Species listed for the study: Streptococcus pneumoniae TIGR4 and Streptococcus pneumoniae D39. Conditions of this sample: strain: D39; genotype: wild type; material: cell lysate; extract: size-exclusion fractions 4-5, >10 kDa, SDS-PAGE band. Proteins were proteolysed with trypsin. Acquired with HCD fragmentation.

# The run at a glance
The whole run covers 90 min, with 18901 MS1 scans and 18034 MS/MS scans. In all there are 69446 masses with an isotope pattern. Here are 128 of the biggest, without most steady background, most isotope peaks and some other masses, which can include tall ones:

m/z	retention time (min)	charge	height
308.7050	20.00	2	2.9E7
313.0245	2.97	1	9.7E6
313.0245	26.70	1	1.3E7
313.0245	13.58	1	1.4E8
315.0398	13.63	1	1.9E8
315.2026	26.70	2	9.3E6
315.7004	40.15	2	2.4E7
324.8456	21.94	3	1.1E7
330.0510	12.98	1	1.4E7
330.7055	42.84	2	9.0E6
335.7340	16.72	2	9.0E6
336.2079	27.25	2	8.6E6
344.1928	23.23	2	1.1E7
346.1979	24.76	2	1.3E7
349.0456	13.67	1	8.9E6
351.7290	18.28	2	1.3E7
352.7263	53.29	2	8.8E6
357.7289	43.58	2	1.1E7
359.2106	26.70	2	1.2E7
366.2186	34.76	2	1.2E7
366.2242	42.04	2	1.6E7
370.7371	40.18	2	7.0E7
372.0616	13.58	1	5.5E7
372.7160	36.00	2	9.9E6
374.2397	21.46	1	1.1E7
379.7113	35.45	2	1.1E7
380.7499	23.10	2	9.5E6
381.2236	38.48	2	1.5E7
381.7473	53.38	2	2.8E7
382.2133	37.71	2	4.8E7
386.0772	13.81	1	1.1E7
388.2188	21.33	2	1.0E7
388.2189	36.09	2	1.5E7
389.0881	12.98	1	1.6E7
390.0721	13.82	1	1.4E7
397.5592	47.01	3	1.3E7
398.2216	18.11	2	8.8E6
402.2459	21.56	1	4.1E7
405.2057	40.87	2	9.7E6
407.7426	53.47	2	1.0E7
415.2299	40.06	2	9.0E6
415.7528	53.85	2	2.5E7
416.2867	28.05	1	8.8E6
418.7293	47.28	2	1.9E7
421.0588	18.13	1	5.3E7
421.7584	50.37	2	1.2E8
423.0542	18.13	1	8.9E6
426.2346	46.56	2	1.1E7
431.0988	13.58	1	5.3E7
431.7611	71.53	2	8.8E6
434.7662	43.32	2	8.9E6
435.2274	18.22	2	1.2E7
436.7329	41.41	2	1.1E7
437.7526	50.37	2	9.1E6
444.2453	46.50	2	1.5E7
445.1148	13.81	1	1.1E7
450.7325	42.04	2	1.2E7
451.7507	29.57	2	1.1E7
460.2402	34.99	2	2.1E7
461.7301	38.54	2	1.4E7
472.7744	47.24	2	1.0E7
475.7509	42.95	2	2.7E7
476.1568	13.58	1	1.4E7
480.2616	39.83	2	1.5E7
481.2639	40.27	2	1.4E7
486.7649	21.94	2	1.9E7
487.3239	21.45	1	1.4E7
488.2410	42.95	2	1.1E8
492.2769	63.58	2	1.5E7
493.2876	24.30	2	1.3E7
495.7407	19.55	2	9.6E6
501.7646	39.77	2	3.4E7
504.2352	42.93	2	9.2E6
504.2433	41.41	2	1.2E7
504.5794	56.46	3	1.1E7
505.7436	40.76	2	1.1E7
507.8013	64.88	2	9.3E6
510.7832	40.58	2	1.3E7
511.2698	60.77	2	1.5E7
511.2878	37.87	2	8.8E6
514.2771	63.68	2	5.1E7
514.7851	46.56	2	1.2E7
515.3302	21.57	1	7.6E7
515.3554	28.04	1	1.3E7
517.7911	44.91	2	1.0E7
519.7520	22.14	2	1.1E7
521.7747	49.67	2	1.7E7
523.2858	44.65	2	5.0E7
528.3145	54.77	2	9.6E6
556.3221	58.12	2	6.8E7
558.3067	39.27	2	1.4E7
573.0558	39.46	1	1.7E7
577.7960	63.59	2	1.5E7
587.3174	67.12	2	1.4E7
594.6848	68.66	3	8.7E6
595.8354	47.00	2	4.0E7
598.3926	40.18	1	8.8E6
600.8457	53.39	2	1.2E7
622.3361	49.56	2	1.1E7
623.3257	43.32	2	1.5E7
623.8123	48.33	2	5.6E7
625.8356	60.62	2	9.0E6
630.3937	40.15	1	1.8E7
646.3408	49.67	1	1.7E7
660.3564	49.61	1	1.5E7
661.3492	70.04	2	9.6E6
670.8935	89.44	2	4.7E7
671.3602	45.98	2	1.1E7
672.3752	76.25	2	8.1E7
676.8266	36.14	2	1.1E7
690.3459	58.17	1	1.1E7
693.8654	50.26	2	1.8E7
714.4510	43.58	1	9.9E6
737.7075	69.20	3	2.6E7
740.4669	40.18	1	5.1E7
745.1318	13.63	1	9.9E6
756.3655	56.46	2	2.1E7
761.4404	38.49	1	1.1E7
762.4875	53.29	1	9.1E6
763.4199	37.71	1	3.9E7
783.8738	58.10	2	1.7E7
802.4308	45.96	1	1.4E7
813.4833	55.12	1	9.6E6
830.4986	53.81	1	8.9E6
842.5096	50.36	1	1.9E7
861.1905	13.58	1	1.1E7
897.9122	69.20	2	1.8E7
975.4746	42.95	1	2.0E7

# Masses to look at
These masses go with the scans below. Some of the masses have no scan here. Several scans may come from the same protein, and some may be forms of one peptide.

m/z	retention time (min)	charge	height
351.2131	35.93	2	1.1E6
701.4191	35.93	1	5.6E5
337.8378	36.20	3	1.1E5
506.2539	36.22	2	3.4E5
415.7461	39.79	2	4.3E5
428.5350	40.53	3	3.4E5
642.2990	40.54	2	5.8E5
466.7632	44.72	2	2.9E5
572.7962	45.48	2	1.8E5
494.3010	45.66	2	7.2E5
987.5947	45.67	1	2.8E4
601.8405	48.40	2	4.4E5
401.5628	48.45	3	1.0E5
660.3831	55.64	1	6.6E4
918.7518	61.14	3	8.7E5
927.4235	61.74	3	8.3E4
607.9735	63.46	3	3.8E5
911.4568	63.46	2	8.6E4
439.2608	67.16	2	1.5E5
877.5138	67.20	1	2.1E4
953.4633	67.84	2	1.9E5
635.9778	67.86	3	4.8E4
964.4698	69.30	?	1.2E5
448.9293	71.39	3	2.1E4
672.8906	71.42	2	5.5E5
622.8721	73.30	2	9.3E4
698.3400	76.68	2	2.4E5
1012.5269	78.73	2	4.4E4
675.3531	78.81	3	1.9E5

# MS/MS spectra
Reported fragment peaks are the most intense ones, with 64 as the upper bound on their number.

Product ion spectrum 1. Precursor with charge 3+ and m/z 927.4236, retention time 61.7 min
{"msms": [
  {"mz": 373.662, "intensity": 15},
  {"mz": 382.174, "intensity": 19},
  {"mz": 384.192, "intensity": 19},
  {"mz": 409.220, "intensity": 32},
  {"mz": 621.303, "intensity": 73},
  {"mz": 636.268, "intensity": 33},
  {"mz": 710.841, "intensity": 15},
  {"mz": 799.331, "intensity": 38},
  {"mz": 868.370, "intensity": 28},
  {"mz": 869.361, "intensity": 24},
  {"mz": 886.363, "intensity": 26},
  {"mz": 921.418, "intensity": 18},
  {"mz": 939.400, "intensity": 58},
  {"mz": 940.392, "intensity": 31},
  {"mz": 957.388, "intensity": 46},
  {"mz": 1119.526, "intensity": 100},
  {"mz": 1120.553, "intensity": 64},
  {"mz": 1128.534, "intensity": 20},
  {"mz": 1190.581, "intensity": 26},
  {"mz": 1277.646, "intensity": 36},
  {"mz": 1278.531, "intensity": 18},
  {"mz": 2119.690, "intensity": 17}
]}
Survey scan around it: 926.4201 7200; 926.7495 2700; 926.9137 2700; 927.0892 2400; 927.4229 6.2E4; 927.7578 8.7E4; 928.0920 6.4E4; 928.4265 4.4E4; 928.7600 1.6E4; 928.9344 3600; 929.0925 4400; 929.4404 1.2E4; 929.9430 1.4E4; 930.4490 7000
Identified fragments:
409.22 → y3
621.30 → y5
1119.53 → y10
1190.58 → y11
636.27 → b7
799.33 → b8
886.36 → b9
957.39 → b10
1128.53 → y22-NH3²⁺
868.37 → b9-H2O
939.40 → b10-H2O
921.42 → prec-H2O³⁺
Peptide call: [+26.0157]-EGHTGGAYSAPTANYSAPTNSVPDFSR
P(correct): 40%
Other candidates: other [60%]
From: Single-stranded DNA-binding protein (ssb, P66854), if the peptide is right

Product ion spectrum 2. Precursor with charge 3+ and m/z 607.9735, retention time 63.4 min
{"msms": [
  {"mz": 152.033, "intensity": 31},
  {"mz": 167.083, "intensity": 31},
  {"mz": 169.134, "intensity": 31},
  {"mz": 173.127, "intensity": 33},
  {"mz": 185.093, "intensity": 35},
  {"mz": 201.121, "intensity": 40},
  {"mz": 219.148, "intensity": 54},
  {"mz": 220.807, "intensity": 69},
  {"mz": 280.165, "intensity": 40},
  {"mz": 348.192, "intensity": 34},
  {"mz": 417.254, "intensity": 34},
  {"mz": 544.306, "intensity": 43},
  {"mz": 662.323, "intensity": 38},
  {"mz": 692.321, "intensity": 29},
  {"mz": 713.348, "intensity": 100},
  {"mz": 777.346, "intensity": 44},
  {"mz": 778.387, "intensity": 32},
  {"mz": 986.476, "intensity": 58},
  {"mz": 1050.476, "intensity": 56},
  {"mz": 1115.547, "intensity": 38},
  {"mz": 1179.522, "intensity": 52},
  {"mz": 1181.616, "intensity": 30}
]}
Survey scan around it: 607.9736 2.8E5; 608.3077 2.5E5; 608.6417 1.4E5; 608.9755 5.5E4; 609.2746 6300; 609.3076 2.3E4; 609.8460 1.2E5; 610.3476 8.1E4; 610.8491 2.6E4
Identified fragments:
662.32 → y5
777.35 → y6
1050.48 → y9
1179.52 → y10
544.31 → b5
713.35 → y6-CH4SO
986.48 → y9-CH4SO
169.13 → a2
Peptide call: VPSLFVESSVDDRPM[+15.9949]K
P(correct): 90%
From: Manganese ABC transporter substrate-binding lipoprotein PsaA (psaA, P0A4G2)

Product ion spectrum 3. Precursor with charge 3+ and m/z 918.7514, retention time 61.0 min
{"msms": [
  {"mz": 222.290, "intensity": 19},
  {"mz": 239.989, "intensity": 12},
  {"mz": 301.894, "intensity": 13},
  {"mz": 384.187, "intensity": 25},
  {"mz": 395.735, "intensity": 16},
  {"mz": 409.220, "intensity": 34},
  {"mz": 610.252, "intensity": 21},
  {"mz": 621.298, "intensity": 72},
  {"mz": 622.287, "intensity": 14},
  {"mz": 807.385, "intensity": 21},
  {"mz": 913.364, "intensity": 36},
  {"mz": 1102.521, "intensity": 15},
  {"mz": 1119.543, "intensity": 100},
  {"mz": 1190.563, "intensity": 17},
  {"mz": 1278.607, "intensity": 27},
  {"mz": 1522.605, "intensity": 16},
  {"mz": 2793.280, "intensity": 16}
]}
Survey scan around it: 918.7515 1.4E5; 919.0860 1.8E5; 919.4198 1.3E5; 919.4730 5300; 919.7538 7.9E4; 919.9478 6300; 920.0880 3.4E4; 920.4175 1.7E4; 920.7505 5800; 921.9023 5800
Identified fragments:
409.22 → y3
621.30 → y5
807.39 → y7
1119.54 → y10
1190.56 → y11
610.25 → b7
1102.52 → y10-NH3
913.36 → b10-H2O
384.19 → int PTAN
Peptide call: EGHTGGAYSAPTANYSAPTNSVPDFSR
P(correct): 60%
Other candidates: other [40%]
From: Single-stranded DNA-binding protein (ssb, P66854), if the peptide is right

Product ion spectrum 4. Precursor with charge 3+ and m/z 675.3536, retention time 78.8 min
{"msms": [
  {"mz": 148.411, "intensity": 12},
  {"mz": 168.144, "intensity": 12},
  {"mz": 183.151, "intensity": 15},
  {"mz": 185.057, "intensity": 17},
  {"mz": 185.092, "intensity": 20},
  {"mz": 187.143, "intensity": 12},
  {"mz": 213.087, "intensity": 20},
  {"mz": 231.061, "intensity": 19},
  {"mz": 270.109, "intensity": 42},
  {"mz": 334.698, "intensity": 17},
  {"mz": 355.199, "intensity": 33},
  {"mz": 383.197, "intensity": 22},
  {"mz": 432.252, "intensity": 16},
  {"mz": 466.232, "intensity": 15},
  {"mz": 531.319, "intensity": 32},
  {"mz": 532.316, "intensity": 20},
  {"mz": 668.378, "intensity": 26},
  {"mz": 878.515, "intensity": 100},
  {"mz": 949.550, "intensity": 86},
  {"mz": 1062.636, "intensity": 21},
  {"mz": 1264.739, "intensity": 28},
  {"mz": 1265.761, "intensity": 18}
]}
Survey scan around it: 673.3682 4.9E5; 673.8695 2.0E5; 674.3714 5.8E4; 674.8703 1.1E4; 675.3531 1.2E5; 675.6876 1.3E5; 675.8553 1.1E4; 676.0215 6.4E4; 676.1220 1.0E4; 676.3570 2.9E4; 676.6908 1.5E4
Identified fragments:
432.25 → y4
531.32 → y5
668.38 → y6
334.70 → y6²⁺
878.52 → y8
949.55 → y9
1062.64 → y10
1264.74 → y12
231.06 → b2
185.09 → int PD-CO
213.09 → int PD
270.11 → int PDG
Peptide call: DDFPDGLTTIAPIHVSGIR
P(correct): 90%
From: Global transcriptional regulator CodY (codY, Q97PM1)

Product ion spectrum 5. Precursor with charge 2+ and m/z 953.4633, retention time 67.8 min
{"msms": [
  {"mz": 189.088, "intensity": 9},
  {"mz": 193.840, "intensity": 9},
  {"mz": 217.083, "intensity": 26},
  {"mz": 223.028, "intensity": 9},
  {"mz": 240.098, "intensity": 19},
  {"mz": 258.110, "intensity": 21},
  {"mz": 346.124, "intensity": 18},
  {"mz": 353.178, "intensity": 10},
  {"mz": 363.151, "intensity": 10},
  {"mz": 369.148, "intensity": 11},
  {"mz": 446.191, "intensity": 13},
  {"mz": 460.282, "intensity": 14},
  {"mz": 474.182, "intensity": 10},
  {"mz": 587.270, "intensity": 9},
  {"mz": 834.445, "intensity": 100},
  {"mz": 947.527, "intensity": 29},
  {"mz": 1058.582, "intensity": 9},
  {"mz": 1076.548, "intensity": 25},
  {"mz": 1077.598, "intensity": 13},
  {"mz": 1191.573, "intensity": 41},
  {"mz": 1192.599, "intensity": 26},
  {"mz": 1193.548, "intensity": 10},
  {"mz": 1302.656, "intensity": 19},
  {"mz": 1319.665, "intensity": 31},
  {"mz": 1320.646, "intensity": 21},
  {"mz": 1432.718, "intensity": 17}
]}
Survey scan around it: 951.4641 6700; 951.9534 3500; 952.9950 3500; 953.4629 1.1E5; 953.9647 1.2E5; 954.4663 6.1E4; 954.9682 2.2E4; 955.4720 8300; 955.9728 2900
Identified fragments:
460.28 → y4
834.45 → y7
947.53 → y8
1319.67 → y11
1432.72 → y12
217.08 → b2
346.12 → b3
474.18 → b4
587.27 → b5
1058.58 → y9-H2O
1302.66 → y11-NH3
189.09 → a2
240.10 → int EQ-H2O
258.11 → int EQ
Peptide call: SEEQLQDELPYNAITR
P(correct): 90%
From: Global transcriptional regulator CodY (codY, Q97PM1)

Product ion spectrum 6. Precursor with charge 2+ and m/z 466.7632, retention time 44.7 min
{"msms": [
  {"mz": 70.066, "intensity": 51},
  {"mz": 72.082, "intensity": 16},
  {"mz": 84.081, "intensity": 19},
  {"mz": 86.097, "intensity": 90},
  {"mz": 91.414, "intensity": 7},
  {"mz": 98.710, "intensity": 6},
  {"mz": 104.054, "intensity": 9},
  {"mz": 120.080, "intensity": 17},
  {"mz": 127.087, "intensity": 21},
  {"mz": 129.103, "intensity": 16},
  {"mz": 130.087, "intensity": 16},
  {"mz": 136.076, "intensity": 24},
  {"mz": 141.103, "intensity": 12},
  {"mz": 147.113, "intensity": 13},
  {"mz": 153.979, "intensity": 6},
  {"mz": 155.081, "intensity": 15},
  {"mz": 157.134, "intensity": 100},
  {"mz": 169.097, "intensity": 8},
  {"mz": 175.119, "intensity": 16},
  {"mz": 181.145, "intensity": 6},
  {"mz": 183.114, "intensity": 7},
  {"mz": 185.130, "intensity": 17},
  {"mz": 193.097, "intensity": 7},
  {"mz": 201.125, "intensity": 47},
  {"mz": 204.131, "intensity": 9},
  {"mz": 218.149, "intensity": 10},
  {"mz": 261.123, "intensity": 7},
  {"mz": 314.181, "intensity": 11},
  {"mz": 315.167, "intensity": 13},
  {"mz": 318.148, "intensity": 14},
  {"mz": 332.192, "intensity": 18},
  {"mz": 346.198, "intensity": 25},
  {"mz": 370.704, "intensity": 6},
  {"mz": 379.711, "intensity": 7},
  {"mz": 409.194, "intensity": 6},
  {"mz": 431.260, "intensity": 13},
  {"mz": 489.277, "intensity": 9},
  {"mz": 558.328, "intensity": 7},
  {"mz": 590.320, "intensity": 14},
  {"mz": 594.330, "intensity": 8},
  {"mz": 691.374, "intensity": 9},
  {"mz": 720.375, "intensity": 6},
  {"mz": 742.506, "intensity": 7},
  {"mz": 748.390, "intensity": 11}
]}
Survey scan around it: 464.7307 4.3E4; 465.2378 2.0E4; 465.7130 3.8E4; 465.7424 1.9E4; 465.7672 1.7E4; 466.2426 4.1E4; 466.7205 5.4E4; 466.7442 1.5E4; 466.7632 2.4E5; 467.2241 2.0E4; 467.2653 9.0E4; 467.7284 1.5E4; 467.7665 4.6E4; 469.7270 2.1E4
Identified fragments:
147.11 → y1
204.13 → y2
332.19 → y3
431.26 → y4
594.33 → y5
691.37 → y6
346.20 → y6²⁺
748.39 → y7
185.13 → b2
129.10 → y1-H2O
130.09 → y1-NH3
314.18 → y3-H2O
315.17 → y3-NH3
157.13 → a2
127.09 → int GP-CO
155.08 → int GP
261.12 → int PY
70.07 → imm(P)
72.08 → imm(V)
84.08 → imm(K-NH3)
86.10 → imm(L/I)
136.08 → imm(Y)
Peptide call: AIGPYVQGK
P(correct): 99%
From: Endoribonuclease L-PSP (SPD_1397, A0A0H2ZPH1)

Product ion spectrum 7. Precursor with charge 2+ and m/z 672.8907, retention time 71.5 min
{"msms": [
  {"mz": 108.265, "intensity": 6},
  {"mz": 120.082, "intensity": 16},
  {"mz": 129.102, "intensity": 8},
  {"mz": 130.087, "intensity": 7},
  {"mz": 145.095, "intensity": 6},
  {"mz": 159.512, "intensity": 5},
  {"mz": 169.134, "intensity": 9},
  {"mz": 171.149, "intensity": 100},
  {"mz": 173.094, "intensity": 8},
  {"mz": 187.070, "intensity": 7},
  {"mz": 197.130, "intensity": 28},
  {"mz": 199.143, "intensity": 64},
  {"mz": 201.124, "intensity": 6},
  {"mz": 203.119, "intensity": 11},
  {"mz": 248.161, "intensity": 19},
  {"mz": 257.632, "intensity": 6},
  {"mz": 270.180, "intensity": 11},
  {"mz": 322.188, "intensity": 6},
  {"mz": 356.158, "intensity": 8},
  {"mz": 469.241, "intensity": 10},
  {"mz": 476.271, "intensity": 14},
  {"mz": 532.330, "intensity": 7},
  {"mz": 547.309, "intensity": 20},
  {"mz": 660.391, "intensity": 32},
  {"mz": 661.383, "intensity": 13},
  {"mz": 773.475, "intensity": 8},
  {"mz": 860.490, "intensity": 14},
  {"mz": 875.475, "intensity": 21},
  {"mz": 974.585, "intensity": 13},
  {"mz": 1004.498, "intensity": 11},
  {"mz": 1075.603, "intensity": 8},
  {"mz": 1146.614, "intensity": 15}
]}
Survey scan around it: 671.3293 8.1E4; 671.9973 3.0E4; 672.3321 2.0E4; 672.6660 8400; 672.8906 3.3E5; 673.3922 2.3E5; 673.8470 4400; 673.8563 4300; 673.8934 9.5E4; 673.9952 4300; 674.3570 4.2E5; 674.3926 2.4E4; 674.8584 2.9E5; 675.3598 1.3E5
Identified fragments:
248.16 → y2
476.27 → y4
547.31 → y5
660.39 → y6
773.48 → y7
1075.60 → y10
199.14 → b2
270.18 → b3
129.10 → y1-H2O
130.09 → y1-NH3
322.19 → y6-NH3²⁺
171.15 → a2
187.07 → int AD
201.12 → int SI
Peptide call: VVATNSIIADITK
P(correct): 99%
From: Manganese ABC transporter substrate-binding lipoprotein PsaA (psaA, P0A4G2)

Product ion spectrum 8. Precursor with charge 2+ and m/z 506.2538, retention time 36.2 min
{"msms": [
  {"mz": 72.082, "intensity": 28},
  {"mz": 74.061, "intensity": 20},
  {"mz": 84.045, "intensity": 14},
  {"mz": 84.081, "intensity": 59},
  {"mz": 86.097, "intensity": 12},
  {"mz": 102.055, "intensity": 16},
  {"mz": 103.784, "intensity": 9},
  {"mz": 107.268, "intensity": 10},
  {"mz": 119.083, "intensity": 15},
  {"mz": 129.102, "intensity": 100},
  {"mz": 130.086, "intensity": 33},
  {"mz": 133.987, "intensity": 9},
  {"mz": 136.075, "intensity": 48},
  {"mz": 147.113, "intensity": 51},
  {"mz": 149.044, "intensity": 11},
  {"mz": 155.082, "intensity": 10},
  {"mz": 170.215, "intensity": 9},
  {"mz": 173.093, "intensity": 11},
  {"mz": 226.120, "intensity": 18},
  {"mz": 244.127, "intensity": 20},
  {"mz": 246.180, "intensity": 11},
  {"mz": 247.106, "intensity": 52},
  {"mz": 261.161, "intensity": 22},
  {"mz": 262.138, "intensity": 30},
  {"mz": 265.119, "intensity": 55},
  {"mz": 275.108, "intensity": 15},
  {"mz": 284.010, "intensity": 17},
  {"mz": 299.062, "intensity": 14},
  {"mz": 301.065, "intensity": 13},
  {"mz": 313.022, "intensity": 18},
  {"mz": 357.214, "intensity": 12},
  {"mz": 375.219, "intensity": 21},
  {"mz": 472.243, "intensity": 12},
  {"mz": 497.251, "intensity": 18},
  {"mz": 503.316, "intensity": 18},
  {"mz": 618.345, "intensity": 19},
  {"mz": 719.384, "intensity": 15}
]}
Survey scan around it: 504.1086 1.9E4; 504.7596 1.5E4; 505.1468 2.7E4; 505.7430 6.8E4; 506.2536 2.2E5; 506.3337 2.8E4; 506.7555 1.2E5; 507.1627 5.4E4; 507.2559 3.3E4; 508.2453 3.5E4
Identified fragments:
147.11 → y1
262.14 → y2
375.22 → y3
503.32 → y4
618.35 → y5
719.38 → y6
129.10 → y1-H2O
130.09 → y1-NH3
244.13 → y2-H2O
357.21 → y3-H2O
102.06 → a1
265.12 → a2
497.25 → prec-H2O²⁺
74.06 → imm(T)
84.05 → imm(E-H2O)
84.08 → imm(K-NH3)
86.10 → imm(L/I)
136.08 → imm(Y)
Peptide call: EYTDKLDK
P(correct): 99%
From: Manganese ABC transporter substrate-binding lipoprotein PsaA (psaA, P0A4G2)

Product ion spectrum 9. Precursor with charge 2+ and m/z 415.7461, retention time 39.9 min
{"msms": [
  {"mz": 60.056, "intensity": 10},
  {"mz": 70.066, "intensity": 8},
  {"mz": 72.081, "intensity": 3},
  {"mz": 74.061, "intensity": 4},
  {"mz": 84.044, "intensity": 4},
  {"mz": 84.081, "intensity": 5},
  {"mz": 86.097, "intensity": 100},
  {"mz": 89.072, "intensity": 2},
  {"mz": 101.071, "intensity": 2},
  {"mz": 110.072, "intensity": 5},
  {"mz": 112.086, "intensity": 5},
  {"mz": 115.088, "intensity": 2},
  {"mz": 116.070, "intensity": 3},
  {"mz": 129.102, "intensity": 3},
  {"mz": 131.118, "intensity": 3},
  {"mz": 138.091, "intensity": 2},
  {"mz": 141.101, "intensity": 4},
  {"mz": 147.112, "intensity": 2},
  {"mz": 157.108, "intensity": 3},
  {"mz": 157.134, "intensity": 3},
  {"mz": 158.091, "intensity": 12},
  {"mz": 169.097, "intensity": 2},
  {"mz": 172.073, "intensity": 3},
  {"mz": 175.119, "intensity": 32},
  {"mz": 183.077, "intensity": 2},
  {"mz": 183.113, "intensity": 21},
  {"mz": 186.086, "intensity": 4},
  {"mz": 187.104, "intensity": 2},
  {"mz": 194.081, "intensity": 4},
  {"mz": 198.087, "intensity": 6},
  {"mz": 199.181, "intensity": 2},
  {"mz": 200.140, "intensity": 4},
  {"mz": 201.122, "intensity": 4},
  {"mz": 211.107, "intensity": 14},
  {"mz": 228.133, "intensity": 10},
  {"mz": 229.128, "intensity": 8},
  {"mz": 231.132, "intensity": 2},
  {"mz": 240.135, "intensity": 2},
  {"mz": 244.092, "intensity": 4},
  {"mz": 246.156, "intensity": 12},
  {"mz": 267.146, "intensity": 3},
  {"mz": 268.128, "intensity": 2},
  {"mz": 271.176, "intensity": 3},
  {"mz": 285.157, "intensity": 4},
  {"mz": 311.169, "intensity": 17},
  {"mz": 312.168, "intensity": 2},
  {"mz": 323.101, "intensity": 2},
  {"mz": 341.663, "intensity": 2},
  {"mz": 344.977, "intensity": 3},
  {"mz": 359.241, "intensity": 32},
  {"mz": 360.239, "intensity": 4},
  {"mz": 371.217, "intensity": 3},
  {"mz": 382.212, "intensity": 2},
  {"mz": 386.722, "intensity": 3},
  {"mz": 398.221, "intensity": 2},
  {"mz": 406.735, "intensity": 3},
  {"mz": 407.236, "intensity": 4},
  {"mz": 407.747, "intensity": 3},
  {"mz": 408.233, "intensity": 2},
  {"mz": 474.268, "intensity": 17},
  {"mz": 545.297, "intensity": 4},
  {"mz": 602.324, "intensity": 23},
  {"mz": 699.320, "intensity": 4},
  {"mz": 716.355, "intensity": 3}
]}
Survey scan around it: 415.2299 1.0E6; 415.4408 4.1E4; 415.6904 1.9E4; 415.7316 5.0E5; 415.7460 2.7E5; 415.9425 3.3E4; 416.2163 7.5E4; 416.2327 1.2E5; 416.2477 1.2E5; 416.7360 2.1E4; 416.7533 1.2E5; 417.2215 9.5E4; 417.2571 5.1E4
Identified fragments: none made
Peptide call: unidentified

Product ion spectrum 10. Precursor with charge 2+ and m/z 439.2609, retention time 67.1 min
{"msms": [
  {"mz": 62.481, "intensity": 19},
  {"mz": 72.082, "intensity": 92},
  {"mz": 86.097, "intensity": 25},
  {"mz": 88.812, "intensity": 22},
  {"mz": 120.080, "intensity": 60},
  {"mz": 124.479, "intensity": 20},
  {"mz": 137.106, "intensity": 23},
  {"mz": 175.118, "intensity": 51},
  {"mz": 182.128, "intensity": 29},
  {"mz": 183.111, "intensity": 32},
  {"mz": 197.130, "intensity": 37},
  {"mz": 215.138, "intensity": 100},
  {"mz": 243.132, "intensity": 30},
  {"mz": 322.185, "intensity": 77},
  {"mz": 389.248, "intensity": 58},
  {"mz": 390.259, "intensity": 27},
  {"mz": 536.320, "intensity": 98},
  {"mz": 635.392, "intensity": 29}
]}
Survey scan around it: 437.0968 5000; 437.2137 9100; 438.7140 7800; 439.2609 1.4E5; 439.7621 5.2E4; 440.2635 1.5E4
Identified fragments:
175.12 → y1
389.25 → y3
536.32 → y4
635.39 → y5
243.13 → b2
215.14 → a2
72.08 → imm(V)
86.10 → imm(L/I)
120.08 → imm(F)
Peptide call: ELVFTLR
P(correct): 98%
From: 3-dehydroquinate dehydratase (aroD, Q04JX0)

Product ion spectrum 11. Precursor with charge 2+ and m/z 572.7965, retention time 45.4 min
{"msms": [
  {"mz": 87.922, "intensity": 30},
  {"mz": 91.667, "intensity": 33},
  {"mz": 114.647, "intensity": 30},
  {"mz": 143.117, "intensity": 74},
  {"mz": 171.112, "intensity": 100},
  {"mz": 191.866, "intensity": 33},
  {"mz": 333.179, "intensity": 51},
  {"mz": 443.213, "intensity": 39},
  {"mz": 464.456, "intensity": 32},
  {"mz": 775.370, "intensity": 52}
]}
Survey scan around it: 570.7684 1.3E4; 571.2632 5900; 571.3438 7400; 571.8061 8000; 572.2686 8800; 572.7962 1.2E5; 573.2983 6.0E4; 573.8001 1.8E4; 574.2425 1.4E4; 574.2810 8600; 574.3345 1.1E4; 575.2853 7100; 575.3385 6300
Identified fragments:
333.18 → y3
775.37 → y7
171.11 → b2
443.21 → y8-H2O²⁺
143.12 → a2
Peptide call: VAAQELAEADK
P(correct): 90%
From: Hypersensitive-induced reaction protein 4 (SPD_1984, A0A0H2ZQC2)

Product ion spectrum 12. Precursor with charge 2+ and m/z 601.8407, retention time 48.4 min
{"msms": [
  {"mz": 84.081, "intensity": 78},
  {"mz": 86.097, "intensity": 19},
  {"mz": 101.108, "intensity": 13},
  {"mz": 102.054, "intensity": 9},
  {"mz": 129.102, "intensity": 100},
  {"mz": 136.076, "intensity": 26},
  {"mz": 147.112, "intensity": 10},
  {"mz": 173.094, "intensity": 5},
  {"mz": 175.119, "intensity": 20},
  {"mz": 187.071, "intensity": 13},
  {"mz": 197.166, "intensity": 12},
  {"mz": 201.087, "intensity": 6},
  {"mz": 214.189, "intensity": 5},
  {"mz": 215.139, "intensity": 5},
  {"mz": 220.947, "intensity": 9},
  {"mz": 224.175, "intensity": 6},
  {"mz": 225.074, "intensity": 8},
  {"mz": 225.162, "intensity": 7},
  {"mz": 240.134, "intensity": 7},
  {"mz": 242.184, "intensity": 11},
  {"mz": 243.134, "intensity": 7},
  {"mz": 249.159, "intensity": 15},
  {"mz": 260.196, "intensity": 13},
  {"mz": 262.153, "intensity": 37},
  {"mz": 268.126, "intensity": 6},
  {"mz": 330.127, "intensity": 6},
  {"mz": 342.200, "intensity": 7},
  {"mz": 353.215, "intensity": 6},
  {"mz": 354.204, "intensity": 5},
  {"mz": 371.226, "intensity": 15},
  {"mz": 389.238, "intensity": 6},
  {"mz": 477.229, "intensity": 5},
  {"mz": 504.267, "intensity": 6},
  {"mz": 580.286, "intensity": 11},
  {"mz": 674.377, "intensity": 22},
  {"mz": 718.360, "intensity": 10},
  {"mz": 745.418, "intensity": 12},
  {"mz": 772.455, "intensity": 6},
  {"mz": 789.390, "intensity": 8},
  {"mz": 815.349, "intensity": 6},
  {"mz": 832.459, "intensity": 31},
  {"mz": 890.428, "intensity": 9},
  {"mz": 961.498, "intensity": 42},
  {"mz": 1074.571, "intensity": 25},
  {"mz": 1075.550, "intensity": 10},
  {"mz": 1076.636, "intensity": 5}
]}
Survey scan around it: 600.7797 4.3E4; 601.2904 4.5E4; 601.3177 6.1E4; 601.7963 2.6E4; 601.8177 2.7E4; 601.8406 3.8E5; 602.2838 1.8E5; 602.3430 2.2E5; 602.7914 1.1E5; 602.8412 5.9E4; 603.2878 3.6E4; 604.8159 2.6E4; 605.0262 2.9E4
Identified fragments:
175.12 → y1
262.15 → y2
674.38 → y6
745.42 → y7
832.46 → y8
961.50 → y9
1074.57 → y10
242.18 → b2
371.23 → b3
224.18 → b2-H2O
225.16 → b2-NH3
353.22 → b3-H2O
354.20 → b3-NH3
101.11 → a1
214.19 → a2
84.08 → imm(K-NH3)
86.10 → imm(L/I)
102.05 → imm(E)
Peptide call: KLESAGIIESR
P(correct): 99%
From: Global transcriptional regulator CodY (codY, Q97PM1)

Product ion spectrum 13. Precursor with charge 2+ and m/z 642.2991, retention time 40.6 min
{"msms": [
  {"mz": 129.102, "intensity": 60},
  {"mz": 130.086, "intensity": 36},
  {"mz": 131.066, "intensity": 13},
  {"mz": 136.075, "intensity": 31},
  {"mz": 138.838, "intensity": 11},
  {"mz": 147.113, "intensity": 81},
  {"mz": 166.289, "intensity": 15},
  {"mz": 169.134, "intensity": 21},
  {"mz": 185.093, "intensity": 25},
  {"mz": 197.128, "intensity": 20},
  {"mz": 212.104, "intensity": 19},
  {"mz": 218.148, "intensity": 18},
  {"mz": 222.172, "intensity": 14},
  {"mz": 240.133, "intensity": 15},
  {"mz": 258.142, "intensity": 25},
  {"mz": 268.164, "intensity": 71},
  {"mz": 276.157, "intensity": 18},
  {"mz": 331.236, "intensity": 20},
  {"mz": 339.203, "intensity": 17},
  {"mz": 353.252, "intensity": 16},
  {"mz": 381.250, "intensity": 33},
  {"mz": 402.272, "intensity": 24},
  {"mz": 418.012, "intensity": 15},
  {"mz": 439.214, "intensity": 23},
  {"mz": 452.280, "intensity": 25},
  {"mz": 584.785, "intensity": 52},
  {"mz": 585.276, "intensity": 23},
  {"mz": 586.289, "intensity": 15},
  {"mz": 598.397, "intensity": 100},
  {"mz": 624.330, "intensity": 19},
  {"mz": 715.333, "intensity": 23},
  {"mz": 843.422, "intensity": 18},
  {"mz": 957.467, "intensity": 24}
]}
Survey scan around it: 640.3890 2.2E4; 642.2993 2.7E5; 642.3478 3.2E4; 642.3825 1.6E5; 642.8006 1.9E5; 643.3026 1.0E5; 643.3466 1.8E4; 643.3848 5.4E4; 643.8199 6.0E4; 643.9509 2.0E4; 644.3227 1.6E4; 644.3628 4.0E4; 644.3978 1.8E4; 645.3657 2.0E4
Identified fragments:
147.11 → y1
276.16 → y2
439.21 → y3
586.29 → y4
715.33 → y5
843.42 → y6
957.47 → y7
584.79 → y9²⁺
129.10 → y1-H2O
130.09 → y1-NH3
258.14 → y2-H2O
185.09 → a2
136.08 → imm(Y)
Peptide call: DPNNKEFYEK
P(correct): 99%
From: Manganese ABC transporter substrate-binding lipoprotein PsaA (psaA, P0A4G2)

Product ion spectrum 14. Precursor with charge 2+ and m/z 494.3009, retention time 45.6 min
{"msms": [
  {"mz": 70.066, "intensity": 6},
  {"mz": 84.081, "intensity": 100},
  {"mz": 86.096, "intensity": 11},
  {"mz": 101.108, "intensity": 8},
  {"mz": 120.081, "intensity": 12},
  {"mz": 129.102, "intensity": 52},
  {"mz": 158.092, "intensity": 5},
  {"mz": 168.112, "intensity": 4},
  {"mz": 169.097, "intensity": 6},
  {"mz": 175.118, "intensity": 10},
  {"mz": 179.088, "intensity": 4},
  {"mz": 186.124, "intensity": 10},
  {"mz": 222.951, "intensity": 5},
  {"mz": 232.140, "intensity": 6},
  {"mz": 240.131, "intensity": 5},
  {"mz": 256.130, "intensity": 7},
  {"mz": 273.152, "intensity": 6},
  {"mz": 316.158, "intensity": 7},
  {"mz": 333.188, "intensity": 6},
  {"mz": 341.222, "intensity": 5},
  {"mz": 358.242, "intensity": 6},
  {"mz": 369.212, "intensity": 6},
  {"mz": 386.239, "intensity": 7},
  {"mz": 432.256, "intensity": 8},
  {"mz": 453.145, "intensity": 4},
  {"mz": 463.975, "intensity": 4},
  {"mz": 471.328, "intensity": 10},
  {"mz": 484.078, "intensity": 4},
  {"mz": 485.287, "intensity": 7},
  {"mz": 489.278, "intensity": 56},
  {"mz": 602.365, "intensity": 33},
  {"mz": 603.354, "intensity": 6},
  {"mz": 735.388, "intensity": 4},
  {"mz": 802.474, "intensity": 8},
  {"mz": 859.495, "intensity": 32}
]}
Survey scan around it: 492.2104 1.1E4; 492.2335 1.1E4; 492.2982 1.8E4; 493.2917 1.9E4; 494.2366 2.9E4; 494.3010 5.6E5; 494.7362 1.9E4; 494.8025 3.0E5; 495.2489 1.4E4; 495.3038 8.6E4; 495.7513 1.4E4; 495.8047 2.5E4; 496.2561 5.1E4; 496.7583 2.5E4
Identified fragments:
175.12 → y1
232.14 → y2
333.19 → y3
432.26 → y4
489.28 → y5
602.37 → y6
802.47 → y8
859.50 → y9
186.12 → b2
273.15 → b3
386.24 → b4
158.09 → y1-NH3
316.16 → y3-NH3
168.11 → b2-H2O
169.10 → b2-NH3
256.13 → b3-NH3
369.21 → b4-NH3
101.11 → a1
358.24 → a4
485.29 → prec-H2O²⁺
84.08 → imm(K-NH3)
86.10 → imm(L/I)
Peptide call: KGSLIGVTGR
P(correct): 99%
From: Single-stranded DNA-binding protein (ssb, P66854)

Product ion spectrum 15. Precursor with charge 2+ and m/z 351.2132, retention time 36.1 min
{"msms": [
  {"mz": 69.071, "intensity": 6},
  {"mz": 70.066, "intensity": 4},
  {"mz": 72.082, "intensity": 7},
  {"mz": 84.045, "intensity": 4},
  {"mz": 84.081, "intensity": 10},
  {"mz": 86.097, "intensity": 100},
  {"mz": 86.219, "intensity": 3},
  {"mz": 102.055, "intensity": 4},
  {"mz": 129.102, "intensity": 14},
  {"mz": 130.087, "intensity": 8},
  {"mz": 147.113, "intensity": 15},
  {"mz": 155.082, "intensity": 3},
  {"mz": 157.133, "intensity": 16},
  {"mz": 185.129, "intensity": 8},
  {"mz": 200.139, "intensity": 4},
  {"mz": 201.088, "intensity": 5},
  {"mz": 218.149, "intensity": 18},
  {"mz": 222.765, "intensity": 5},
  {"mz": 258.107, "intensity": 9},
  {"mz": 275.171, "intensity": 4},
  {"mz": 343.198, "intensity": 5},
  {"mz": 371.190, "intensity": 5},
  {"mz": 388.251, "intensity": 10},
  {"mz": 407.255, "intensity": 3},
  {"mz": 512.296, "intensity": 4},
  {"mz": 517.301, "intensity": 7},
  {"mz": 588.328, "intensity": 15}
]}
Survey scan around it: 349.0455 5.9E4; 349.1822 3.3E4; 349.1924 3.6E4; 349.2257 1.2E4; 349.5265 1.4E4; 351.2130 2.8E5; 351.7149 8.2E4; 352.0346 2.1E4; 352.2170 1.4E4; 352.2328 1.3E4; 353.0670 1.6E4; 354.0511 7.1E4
Identified fragments:
147.11 → y1
218.15 → y2
388.25 → y4
517.30 → y5
588.33 → y6
185.13 → b2
371.19 → b4
129.10 → y1-H2O
130.09 → y1-NH3
200.14 → y2-H2O
157.13 → a2
343.20 → a4
201.09 → int AE
258.11 → int AEG
84.05 → imm(E-H2O)
84.08 → imm(K-NH3)
86.10 → imm(L/I)
102.06 → imm(E)
Peptide call: IAEGLAK
P(correct): 99%
From: Manganese ABC transporter substrate-binding lipoprotein PsaA (psaA, P0A4G2)

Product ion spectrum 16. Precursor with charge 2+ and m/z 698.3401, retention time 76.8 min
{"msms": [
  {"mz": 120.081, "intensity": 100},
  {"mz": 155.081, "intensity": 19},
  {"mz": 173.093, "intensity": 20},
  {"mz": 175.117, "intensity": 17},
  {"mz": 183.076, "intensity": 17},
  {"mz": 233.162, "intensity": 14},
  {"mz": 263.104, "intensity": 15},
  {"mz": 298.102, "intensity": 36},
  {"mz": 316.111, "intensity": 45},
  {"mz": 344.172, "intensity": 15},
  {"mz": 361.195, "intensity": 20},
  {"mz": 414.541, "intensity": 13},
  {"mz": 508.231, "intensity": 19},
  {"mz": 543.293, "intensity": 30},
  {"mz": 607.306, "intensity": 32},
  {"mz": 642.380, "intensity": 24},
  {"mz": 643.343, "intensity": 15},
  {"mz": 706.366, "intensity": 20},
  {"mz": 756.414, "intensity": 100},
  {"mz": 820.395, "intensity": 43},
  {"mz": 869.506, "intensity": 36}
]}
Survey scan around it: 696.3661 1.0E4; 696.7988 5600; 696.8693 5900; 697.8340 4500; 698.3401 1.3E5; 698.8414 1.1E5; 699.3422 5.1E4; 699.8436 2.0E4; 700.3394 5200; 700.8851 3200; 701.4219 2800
Identified fragments:
175.12 → y1
361.20 → y2
508.23 → y3
706.37 → y5
316.11 → b3
344.17 → y2-NH3
756.41 → y6-CH4SO
183.08 → b2-H2O
298.10 → b3-H2O
173.09 → a2
120.08 → imm(F)
Peptide call: EADFINVVM[+15.9949]WR
P(correct): 99%
From: Single-stranded DNA-binding protein (ssb, P66854)

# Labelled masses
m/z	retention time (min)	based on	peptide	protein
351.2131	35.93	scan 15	IAEGLAK	psaA
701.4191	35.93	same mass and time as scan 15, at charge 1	IAEGLAK	psaA
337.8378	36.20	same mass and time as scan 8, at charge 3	EYTDKLDK	psaA
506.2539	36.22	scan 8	EYTDKLDK	psaA
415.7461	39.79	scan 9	unlabelled	-
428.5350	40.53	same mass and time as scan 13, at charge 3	DPNNKEFYEK	psaA
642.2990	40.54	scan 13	DPNNKEFYEK	psaA
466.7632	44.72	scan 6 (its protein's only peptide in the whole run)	AIGPYVQGK	Endoribonuclease L-PSP (A0A0H2ZPH1) (rests on one peptide)
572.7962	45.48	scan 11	VAAQELAEADK	Hypersensitive-induced reaction protein 4 (A0A0H2ZQC2)
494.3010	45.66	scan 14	KGSLIGVTGR	ssb
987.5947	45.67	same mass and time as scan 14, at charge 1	KGSLIGVTGR	ssb
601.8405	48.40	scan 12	KLESAGIIESR	codY
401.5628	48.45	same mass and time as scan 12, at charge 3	KLESAGIIESR	codY
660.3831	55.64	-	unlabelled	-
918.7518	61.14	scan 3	EGHTGGAYSAPTANYSAPTNSVPDFSR (uncertain)	ssb, if the peptide is right
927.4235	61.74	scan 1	[+26.0157]-EGHTGGAYSAPTANYSAPTNSVPDFSR (only a guess)	ssb, if the peptide is right
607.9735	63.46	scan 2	VPSLFVESSVDDRPM[+15.9949]K	psaA
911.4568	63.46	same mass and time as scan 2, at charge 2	VPSLFVESSVDDRPM[+15.9949]K	psaA
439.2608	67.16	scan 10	ELVFTLR	aroD
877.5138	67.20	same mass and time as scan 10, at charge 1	ELVFTLR	aroD
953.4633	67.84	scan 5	SEEQLQDELPYNAITR	codY
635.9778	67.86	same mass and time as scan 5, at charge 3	SEEQLQDELPYNAITR	codY
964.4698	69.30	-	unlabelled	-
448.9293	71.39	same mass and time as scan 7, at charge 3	VVATNSIIADITK	psaA
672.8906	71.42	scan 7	VVATNSIIADITK	psaA
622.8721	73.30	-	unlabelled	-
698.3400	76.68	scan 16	EADFINVVM[+15.9949]WR	ssb
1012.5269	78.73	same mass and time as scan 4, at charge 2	DDFPDGLTTIAPIHVSGIR	codY
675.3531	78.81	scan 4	DDFPDGLTTIAPIHVSGIR	codY

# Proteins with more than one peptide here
- Scans 2, 7, 8, 13 and 15: 5 peptides of Manganese ABC transporter substrate-binding lipoprotein PsaA (psaA, P0A4G2). These scans cover residues 35-47, 162-171, 175-182, 248-263 and 303-309 of its 309 residues.
- Scans 4, 5 and 12: 3 peptides of Global transcriptional regulator CodY (codY, Q97PM1). These scans cover residues 18-33, 108-126 and 227-237 of its 262 residues.
- Scans 14 and 16: 2 peptides of Single-stranded DNA-binding protein (ssb, P66854). These scans cover residues 45-55 and 67-76 of its 156 residues. Scans 1 and 3 may belong here too.